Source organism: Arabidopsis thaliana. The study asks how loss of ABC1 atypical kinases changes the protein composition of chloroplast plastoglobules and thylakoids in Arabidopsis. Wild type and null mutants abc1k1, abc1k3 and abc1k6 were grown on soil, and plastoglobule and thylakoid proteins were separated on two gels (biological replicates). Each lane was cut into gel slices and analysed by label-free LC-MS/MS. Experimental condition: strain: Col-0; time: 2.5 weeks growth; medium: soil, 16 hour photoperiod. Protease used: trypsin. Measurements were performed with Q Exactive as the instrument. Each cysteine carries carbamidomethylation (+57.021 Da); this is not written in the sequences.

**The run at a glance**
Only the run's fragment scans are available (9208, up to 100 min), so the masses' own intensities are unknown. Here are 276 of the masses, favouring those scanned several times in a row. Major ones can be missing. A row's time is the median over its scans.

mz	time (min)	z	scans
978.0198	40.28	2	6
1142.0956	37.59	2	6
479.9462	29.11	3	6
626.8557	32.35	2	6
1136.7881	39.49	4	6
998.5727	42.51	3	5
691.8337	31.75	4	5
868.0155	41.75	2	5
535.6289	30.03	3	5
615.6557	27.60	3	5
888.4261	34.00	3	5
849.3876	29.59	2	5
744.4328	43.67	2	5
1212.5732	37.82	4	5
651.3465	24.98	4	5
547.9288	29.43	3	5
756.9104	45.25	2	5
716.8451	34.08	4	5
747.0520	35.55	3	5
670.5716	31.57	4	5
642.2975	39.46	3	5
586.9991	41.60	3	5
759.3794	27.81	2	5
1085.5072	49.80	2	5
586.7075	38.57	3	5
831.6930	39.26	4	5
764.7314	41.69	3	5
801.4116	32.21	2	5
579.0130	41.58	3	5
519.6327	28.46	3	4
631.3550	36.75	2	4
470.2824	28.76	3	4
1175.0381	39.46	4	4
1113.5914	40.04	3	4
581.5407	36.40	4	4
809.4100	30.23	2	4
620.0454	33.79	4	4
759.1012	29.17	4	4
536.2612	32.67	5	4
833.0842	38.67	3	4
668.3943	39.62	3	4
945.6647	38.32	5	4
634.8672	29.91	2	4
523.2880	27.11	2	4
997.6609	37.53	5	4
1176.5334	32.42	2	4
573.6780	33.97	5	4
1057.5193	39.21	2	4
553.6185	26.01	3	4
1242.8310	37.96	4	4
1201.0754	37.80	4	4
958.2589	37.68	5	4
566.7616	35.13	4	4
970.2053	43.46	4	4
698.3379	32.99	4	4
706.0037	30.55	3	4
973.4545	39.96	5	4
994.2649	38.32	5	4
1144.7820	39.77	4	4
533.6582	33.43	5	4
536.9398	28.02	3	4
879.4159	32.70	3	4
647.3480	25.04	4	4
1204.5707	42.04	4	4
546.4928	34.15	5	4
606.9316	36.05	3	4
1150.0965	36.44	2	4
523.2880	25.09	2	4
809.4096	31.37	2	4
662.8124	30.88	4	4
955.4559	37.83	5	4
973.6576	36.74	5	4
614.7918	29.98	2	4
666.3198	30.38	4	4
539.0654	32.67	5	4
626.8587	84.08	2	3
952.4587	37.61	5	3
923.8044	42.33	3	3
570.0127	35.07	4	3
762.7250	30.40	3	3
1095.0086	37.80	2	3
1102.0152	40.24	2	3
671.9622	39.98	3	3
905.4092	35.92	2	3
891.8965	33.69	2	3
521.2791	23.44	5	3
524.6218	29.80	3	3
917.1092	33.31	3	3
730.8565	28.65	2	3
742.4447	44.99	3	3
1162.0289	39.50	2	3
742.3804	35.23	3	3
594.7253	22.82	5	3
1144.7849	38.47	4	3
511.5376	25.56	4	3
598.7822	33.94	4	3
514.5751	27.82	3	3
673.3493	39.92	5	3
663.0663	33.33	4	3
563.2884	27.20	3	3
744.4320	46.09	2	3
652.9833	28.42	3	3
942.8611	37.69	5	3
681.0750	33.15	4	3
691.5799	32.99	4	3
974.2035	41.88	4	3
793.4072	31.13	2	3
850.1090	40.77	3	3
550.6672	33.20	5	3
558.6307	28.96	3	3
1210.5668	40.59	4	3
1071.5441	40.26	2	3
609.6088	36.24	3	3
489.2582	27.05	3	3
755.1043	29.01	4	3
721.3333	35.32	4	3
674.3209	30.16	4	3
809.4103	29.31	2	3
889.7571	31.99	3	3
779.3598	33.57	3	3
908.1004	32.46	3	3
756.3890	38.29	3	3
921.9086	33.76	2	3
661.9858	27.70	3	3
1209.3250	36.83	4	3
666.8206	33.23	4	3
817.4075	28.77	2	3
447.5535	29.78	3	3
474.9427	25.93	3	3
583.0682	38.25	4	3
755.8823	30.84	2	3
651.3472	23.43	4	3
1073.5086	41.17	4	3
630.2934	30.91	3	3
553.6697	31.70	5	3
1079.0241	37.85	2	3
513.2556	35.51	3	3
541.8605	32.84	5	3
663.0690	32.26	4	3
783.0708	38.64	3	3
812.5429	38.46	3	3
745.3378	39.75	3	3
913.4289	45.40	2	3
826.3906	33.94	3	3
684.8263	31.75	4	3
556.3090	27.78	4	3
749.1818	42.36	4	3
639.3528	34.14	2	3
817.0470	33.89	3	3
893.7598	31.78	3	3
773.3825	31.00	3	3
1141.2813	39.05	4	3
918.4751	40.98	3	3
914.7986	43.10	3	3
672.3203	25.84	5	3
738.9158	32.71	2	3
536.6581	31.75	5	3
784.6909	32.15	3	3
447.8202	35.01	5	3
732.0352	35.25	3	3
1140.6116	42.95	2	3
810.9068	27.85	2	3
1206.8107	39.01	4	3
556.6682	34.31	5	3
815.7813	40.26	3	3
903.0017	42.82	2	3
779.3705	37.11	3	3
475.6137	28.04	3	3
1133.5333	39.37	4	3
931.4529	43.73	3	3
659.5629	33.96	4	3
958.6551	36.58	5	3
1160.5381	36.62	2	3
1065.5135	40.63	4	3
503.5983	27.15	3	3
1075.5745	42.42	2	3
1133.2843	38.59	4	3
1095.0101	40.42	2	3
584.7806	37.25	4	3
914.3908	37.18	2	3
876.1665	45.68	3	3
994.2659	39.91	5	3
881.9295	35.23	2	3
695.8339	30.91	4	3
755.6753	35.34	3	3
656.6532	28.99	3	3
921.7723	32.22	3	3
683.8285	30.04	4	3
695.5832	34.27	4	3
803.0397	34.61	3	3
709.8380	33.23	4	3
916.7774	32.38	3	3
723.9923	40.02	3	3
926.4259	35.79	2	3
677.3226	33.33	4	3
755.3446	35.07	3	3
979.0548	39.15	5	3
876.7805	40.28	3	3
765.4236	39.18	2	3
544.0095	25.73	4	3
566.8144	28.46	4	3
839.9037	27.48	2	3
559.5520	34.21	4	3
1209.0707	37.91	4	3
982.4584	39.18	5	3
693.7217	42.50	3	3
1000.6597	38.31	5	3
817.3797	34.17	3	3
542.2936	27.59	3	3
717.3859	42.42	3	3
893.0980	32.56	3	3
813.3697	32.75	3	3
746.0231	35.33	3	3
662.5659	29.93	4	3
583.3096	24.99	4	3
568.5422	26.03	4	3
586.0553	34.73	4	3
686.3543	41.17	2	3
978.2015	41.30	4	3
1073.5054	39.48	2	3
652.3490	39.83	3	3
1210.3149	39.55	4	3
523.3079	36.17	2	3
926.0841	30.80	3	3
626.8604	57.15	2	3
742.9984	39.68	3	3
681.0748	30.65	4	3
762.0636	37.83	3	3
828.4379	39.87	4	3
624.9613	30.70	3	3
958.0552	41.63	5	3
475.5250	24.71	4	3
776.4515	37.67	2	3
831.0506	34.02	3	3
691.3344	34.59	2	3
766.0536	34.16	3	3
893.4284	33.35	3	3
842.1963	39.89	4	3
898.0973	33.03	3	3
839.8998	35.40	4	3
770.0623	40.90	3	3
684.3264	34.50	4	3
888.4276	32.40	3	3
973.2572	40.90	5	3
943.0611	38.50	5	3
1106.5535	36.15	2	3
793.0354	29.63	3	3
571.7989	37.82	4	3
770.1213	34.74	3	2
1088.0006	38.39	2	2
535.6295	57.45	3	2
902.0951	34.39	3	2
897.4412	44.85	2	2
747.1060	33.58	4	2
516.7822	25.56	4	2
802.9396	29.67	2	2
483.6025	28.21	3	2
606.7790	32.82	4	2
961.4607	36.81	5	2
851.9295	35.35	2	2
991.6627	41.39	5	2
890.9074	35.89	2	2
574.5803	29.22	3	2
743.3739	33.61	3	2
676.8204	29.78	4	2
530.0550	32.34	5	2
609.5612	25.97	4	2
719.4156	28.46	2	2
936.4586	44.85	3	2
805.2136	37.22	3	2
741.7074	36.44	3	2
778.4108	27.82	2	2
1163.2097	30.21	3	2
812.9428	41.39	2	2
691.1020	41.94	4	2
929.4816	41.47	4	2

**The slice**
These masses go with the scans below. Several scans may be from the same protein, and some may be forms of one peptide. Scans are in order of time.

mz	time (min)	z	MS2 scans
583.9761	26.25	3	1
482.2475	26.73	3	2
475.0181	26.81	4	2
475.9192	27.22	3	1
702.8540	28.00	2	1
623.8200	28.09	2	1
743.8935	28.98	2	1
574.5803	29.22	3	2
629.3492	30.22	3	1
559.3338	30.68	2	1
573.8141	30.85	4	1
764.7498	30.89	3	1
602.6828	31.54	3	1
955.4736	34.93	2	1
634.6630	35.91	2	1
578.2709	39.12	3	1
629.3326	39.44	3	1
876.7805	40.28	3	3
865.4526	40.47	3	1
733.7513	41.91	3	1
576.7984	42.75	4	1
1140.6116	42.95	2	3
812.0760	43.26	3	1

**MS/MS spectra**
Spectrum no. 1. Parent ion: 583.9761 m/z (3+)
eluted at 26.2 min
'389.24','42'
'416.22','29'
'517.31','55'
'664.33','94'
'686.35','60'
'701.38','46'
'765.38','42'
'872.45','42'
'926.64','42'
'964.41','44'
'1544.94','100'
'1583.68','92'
Assignments:
mz,ion
389.24,y3+
517.31,y5+
664.33,y6+
701.38,y7-CH4SO+
765.38,y7+
872.45,b9+
Proposed sequence: SVIKSNGGELTM(+15.99)GAIEK
Confidence in the match: 0.90
Source protein: Allene oxide synthase, chloroplastic (CYP74A, Q96242)

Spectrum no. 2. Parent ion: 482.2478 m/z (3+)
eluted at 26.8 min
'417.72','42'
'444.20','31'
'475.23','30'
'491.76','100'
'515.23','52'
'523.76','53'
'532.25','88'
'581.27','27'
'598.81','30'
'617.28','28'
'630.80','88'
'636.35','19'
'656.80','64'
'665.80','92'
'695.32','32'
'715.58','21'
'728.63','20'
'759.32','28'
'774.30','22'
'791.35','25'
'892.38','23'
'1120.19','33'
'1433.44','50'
Assignments:
mz,ion
417.72,y7++
475.23,y8++
523.76,y9++
581.27,y10++
598.81,y11-CH4SO++
630.80,y11++
Proposed sequence: ALVDPDGAM(+15.99)RDIR
Confidence in the match: 0.90
Source protein: Zeta-carotene desaturase, chloroplastic/chromoplastic (ZDS1, Q38893)

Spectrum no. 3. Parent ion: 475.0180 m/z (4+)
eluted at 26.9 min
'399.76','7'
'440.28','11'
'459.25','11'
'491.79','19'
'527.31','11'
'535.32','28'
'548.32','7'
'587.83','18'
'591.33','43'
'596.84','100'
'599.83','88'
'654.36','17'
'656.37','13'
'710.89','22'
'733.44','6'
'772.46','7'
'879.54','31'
Assignments:
mz,ion
440.28,y7++
459.25,b4-H2O+
548.32,y9++
587.83,y10-H2O++
596.84,y10++
654.36,y11++
710.89,y12++
733.44,int PKHEKL
879.54,y7+
Proposed sequence: ILSYLDPSEPKHEKLK
Confidence in the match: 0.90
Source protein: Allene oxide synthase, chloroplastic (CYP74A, Q96242)

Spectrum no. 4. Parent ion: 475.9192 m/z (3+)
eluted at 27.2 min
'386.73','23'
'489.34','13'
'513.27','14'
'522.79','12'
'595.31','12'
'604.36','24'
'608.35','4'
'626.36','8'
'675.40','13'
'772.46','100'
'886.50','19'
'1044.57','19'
Assignments:
mz,ion
386.73,y7++
489.34,y4+
513.27,int PADTK
522.79,y10++
595.31,y11-H2O++
604.36,y5+
675.40,y6+
772.46,y7+
886.50,y8+
1044.57,y10+
Proposed sequence: AFYGTNPADTKLK
Confidence in the match: 0.99
Source protein: Allene oxide synthase, chloroplastic (CYP74A, Q96242)

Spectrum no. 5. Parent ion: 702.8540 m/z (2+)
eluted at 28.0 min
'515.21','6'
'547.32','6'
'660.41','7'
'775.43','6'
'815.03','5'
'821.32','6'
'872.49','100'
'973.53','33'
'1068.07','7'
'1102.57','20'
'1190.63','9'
Assignments:
mz,ion
515.21,b6-H2O+
547.32,y5+
660.41,y6+
775.43,y7+
872.49,y8+
973.53,y9+
1102.57,y10+
Proposed sequence: ASGSETPDLTVATR
Confidence in the match: 0.90
Source protein: Allene oxide synthase, chloroplastic (CYP74A, Q96242)

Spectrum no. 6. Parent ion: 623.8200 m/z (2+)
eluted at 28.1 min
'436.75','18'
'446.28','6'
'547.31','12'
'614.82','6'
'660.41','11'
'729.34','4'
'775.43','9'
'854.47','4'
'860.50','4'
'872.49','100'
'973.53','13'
Against scan 5, the neutral mass is about 158.07 Da lighter. Recurring here: that scan's y5+, y6+, y7+, y8+ and y9+.
Assignments:
mz,ion
436.75,y8++
547.31,y5+
614.82,p-H2O++
660.41,y6+
775.43,y7+
854.47,y8-H2O+
872.49,y8+
973.53,y9+
Proposed sequence: GSETPDLTVATR
Confidence in the match: 0.90
Source protein: Allene oxide synthase, chloroplastic (CYP74A, Q96242)

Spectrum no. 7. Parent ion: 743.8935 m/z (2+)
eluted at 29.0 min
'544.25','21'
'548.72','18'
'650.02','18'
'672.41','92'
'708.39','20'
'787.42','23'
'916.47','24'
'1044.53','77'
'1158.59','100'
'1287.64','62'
Assignments:
mz,ion
672.41,y6+
708.39,y12++
787.42,y7+
916.47,y8+
1158.59,y10+
1287.64,y11+
Proposed sequence: AKELEEDPISLSR
Confidence in the match: 0.99
Source protein: Cysteine--tRNA ligase, chloroplastic/mitochondrial (SYCO, F4IPY2)

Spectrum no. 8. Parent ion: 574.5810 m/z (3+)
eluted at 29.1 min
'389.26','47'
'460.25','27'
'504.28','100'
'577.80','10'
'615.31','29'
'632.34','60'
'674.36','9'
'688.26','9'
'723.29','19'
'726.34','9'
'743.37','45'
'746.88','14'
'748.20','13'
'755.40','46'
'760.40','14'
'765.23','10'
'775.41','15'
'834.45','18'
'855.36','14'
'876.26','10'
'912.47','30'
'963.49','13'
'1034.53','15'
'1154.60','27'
Assignments: nothing assigned
Proposed sequence: unidentified

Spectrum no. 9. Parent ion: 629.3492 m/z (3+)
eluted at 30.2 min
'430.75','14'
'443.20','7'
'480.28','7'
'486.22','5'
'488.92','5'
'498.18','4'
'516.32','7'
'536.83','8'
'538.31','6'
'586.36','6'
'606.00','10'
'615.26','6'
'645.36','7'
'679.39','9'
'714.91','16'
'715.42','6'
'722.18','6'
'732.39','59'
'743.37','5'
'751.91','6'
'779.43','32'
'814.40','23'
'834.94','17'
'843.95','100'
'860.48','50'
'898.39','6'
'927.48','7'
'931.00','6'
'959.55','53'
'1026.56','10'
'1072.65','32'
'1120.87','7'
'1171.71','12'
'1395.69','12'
Assignments:
mz,ion
430.75,y7++
480.28,y8++
516.32,y4+
536.83,y9++
586.36,y10++
645.36,y5+
679.39,y12++
714.91,y13++
732.39,y6+
779.43,y14++
814.40,b8+
834.94,y15-H2O++
843.95,y15++
860.48,y7+
927.48,b9+
959.55,y8+
1026.56,b10+
1072.65,y9+
1171.71,y10+
Proposed sequence: AKEEAGEVIVKSEELVR
Confidence in the match: 0.99
Source protein: UDP-glycosyltransferase 74B1 (UGT74B1, O48676)

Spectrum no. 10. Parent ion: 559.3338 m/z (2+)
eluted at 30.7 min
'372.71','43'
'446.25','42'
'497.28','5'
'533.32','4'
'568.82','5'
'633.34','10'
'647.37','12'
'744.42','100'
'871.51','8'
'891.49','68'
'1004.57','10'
Assignments:
mz,ion
372.71,y6++
446.25,y7++
533.32,y4+
647.37,y5+
744.42,y6+
891.49,y7+
1004.57,y8+
Proposed sequence: ILFPNMVKR
Confidence in the match: 0.99
Source protein: Allene oxide synthase, chloroplastic (CYP74A, Q96242)

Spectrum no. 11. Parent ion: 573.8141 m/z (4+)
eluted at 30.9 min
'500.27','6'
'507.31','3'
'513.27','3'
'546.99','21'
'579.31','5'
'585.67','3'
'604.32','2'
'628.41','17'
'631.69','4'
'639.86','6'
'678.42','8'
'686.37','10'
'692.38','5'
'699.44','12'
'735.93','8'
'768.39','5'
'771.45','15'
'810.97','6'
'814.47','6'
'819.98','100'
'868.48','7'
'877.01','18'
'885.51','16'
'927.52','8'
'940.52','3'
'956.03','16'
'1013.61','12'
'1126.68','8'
Assignments:
mz,ion
507.31,y10++
513.27,int PADTK
546.99,y16+++
628.41,y6+
678.42,y13++
699.44,y7+
735.93,y14++
771.45,y15++
810.97,y16-H2O++
814.47,y8+
819.98,y16++
868.48,y9-NH3+
877.01,y17++
885.51,y9+
927.52,y18++
956.03,y19++
1013.61,y10+
1126.68,y11+
Proposed sequence: AFYGTNPADTKLKADAPGLITK
Confidence in the match: 0.99
Source protein: Allene oxide synthase, chloroplastic (CYP74A, Q96242)

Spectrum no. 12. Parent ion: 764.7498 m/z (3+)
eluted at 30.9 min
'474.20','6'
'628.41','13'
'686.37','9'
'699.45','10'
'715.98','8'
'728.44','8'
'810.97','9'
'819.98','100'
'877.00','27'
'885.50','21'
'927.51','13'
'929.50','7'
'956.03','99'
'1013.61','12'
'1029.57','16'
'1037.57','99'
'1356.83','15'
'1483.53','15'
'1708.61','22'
Same neutral mass as scan 11, in a different charge state and at about the same time. Shared peaks include that scan's y6+, y7+, y9+, y10+, y16++, y17++, y18++ and y19++.
Assignments:
mz,ion
628.41,y6+
699.45,y7+
810.97,y16-H2O++
819.98,y16++
877.00,y17++
885.50,y9+
927.51,y18++
956.03,y19++
1013.61,y10+
1037.57,y20++
Proposed sequence: AFYGTNPADTKLKADAPGLITK
Confidence in the match: 0.90
Source protein: Allene oxide synthase, chloroplastic (CYP74A, Q96242)

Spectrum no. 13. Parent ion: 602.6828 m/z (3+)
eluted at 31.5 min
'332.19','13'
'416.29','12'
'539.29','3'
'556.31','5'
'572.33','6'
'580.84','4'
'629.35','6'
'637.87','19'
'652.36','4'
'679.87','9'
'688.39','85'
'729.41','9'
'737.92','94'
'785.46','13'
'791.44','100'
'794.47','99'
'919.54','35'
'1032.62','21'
Assignments:
mz,ion
332.19,b3+
572.33,y9-NH3++
580.84,y9++
629.35,b11-H2O++
637.87,y10++
679.87,y11-NH3++
688.39,y11++
729.41,y12-NH3++
737.92,y12++
785.46,y13-H2O++
791.44,y6+
794.47,y13++
919.54,y7+
1032.62,y8+
Proposed sequence: AFLVTNQLKPYDKLR
Confidence in the match: 0.99
Source protein: Zeta-carotene desaturase, chloroplastic/chromoplastic (ZDS1, Q38893)

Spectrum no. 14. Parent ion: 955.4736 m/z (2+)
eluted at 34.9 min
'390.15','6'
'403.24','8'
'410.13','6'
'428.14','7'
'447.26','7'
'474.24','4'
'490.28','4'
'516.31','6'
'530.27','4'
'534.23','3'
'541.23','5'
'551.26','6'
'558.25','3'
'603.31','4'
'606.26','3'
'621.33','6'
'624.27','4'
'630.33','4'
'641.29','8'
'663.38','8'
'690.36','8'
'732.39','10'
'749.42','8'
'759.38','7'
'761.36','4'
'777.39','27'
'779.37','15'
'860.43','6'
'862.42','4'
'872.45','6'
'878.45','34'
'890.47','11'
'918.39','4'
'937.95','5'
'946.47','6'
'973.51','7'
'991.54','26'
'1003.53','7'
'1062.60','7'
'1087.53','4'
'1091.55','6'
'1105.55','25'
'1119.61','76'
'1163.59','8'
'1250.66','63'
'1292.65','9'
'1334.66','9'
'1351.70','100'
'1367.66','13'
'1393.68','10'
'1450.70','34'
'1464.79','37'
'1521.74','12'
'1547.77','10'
Assignments:
mz,ion
428.14,b5-NH3+
490.28,y4+
541.23,b6-NH3+
558.25,b6+
603.31,y5-H2O+
621.33,y5+
641.29,b7-H2O+
732.39,y6-NH3+
749.42,y6+
878.45,y7+
918.39,b10+
946.47,p-NH3++
991.54,y8+
1062.60,y9+
1119.61,y10+
1250.66,y11+
1334.66,y12-NH3+
1351.70,y12+
1464.79,y13+
Proposed sequence: SNGGELTMGAIEKMELTK isolated at M+1
Confidence in the match: 0.85
Source protein: Allene oxide synthase, chloroplastic (CYP74A, Q96242)

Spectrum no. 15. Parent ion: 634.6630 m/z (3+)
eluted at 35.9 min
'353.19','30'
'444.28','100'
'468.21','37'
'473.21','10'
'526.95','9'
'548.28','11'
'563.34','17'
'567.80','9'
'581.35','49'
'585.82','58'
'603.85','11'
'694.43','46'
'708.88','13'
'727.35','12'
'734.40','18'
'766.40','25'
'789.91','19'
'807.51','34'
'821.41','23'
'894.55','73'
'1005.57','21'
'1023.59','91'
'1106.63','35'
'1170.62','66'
Assignments:
mz,ion
468.21,b4-H2O+
581.35,y5+
585.82,y10++
694.43,y6+
708.88,y12++
734.40,y13-CH4SO++
766.40,y13++
807.51,y7+
821.41,y14-H2O++
894.55,y8+
1005.57,y9-H2O+
1023.59,y9+
1106.63,y10-CH4SO+
1170.62,y10+
Proposed sequence: ELQDFVM(+15.99)ESIIHPTVK
Confidence in the match: 0.99
Source protein: Phosphoribosylamine--glycine ligase, chloroplastic (PUR2, P52420)

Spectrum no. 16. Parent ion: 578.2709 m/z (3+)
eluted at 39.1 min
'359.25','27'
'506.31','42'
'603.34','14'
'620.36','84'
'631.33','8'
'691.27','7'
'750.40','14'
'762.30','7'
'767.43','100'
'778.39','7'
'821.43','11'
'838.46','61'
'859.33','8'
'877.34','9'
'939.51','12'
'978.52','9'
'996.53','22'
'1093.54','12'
Assignments:
mz,ion
359.25,y3+
506.31,y4+
603.34,y5-NH3+
620.36,y5+
750.40,y6-NH3+
767.43,y6+
821.43,y7-NH3+
838.46,y7+
877.34,b10-H2O+
939.51,y8+
978.52,y9-H2O+
996.53,y9+
1093.54,y10-H2O+
Proposed sequence: ADFGGSSDGTAFNFLAR
Confidence in the match: 0.90
Source protein: Allene oxide synthase, chloroplastic (CYP74A, Q96242)

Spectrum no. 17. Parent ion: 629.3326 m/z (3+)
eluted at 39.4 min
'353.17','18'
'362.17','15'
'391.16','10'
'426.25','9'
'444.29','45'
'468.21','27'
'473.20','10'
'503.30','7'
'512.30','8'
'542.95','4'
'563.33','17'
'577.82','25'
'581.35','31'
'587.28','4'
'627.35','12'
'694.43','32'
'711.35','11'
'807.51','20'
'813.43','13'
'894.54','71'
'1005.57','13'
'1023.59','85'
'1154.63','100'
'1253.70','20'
Against scan 15, the neutral mass is about 15.99 Da lighter. The peaks in common include scan 15's y5+, y6+, y7+, y8+ and y9+. Moved by the same mass, divided by the ion's charge: that scan's y10+ to 1154.63, y10++ to 577.82.
Assignments:
mz,ion
362.17,int DFV
391.16,int QDF
444.29,y4+
468.21,b4-H2O+
503.30,y9-H2O++
512.30,y9++
563.33,y5-H2O+
577.82,y10++
581.35,y5+
627.35,y11++
694.43,y6+
807.51,y7+
813.43,y14-H2O++
894.54,y8+
1005.57,y9-H2O+
1023.59,y9+
1154.63,y10+
1253.70,y11+
Proposed sequence: ELQDFVMESIIHPTVK
Confidence in the match: 0.99
Source protein: Phosphoribosylamine--glycine ligase, chloroplastic (PUR2, P52420)

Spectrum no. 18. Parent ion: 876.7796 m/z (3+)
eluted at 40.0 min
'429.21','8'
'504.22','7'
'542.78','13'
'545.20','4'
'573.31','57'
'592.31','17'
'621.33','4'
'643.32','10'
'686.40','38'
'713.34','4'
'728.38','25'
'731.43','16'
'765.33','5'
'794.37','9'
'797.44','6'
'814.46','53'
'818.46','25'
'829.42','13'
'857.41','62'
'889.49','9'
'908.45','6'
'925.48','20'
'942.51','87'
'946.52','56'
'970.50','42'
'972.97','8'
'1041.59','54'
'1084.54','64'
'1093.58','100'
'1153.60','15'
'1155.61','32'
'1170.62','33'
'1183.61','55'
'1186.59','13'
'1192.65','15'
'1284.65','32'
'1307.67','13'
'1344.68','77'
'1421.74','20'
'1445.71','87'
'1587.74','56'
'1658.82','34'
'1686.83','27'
Assignments: nothing assigned
Proposed sequence: not identified

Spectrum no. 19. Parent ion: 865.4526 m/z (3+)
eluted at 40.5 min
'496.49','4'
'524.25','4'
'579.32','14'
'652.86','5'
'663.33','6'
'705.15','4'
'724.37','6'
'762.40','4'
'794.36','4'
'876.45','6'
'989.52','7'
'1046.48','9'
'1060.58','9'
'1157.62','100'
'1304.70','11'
Assignments:
mz,ion
579.32,y11++
652.86,y12++
663.33,y6+
762.40,y7+
876.45,y8+
989.52,y9+
1046.48,b9-H2O+
1060.58,y10+
1157.62,y11+
1304.70,y12+
Proposed sequence: LYQMQQNGTLLFPAINVNDSVTK
Confidence in the match: 0.90
Source protein: Adenosylhomocysteinase 1 (SAHH1, O23255)

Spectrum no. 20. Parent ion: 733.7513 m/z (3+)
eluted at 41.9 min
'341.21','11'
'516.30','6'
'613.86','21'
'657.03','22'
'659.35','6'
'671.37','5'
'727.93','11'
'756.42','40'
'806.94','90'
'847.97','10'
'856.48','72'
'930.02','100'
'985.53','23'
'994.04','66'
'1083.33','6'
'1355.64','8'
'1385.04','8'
Assignments:
mz,ion
341.21,b3+
516.30,y4+
613.86,y10++
671.37,y11++
756.42,y13++
806.94,y14++
847.97,y15-NH3++
856.48,y15++
930.02,y16++
985.53,y17-NH3++
994.04,y17++
Proposed sequence: LVQFVTGIDNIRDVIPFPR
Confidence in the match: 0.90
Source protein: Asparagine--tRNA ligase, chloroplastic/mitochondrial (SYNO, O48593)

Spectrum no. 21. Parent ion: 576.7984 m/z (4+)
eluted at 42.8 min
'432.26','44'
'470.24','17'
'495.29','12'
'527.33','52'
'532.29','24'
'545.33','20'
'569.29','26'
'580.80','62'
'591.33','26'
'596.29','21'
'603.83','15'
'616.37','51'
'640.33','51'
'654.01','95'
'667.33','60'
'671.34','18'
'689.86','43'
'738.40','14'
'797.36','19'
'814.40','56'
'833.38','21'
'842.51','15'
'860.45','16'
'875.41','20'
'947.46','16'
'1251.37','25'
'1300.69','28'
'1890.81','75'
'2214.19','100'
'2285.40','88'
Assignments:
mz,ion
470.24,int PPGAF
532.29,y10++
569.29,y5+
580.80,y11-NH3++
596.29,b6+
640.33,y6+
667.33,b7+
797.36,b8-NH3+
814.40,b8+
Proposed sequence: VNMPPGAFIAENPQVVALLDGK and an aluminium ion in place of three protons (+23.958 Da), position not fixed by the fragments
Confidence in the match: 0.40
Source protein: Allene oxide synthase, chloroplastic (CYP74A, Q96242), if the peptide is right

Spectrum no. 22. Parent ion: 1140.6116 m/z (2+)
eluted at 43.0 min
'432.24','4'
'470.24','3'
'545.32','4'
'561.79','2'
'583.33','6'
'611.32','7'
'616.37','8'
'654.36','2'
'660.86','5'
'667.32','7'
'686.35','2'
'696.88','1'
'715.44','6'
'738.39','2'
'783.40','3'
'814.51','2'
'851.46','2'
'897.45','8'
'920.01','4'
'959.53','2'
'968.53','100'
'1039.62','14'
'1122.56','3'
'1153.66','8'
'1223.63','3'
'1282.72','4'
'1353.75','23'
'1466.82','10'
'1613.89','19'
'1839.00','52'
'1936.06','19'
Assignments:
mz,ion
432.24,y4+
545.32,y5+
583.33,int PPGAFI
616.37,y6+
667.32,b7+
715.44,y7+
814.51,y8+
920.01,y18++
959.53,y19-H2O++
968.53,y19++
1039.62,y10+
1153.66,y11+
1282.72,y12+
1353.75,y13+
1466.82,y14+
1613.89,y15+
1839.00,y18+
1936.06,y19+
Proposed sequence: VNMPPGAFIAENPQVVALLDGK
Confidence in the match: 0.99
Source protein: Allene oxide synthase, chloroplastic (CYP74A, Q96242)

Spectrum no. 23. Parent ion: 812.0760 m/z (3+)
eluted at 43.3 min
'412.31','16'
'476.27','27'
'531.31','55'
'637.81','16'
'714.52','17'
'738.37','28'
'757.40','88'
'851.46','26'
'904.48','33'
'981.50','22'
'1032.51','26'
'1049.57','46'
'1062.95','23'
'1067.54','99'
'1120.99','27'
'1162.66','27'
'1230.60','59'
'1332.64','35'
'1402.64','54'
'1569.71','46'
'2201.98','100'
Assignments:
mz,ion
476.27,y4+
531.31,b4+
738.37,y6+
757.40,b6+
851.46,y7+
904.48,b7+
1067.54,y9+
1230.60,y10+
Proposed sequence: NRIFPEFQATYSELFDSLEK
Confidence in the match: 0.90
Source protein: Allene oxide synthase, chloroplastic (CYP74A, Q96242)

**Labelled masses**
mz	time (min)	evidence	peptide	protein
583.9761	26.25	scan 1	SVIKSNGGELTM(+15.99)GAIEK	CYP74A
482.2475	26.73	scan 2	ALVDPDGAM(+15.99)RDIR	ZDS1
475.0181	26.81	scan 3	ILSYLDPSEPKHEKLK	CYP74A
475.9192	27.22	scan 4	AFYGTNPADTKLK	CYP74A
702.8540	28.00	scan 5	ASGSETPDLTVATR	CYP74A
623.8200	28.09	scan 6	GSETPDLTVATR	CYP74A
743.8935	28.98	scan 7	AKELEEDPISLSR	SYCO
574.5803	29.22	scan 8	not assigned	-
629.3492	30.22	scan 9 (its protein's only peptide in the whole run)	AKEEAGEVIVKSEELVR	UGT74B1 (rests on one peptide)
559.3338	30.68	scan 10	ILFPNMVKR	CYP74A
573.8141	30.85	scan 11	AFYGTNPADTKLKADAPGLITK	CYP74A
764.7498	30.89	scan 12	AFYGTNPADTKLKADAPGLITK	CYP74A
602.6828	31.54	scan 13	AFLVTNQLKPYDKLR	ZDS1
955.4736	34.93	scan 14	SNGGELTMGAIEKMELTK isolated at M+1	CYP74A
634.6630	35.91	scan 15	ELQDFVM(+15.99)ESIIHPTVK	PUR2
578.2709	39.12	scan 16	ADFGGSSDGTAFNFLAR	CYP74A
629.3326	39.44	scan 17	ELQDFVMESIIHPTVK	PUR2
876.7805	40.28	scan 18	not assigned	-
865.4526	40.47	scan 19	LYQMQQNGTLLFPAINVNDSVTK	SAHH1
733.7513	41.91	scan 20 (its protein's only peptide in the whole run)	LVQFVTGIDNIRDVIPFPR	SYNO (rests on one peptide)
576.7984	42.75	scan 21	VNMPPGAFIAENPQVVALLDGK with an aluminium ion in place of three protons (+23.958 Da) (unlocalised) (only a guess)	CYP74A, if the peptide is right
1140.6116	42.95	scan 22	VNMPPGAFIAENPQVVALLDGK	CYP74A
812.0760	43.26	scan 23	NRIFPEFQATYSELFDSLEK	CYP74A

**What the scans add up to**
- Scans 1, 3, 4, 5, 6, 10, 11, 12, 14, 16, 22 and 23: 11 peptides of Allene oxide synthase, chloroplastic (CYP74A, Q96242). These scans cover residues 33-46, 99-120, 153-168, 180-199, 207-245, 328-336 and 354-375 of its 518 residues. Scan 21 may belong here too.
- Scans 2 and 13: 2 peptides of Zeta-carotene desaturase, chloroplastic/chromoplastic (ZDS1, Q38893). These scans cover residues 167-181 and 194-206 of its 558 residues.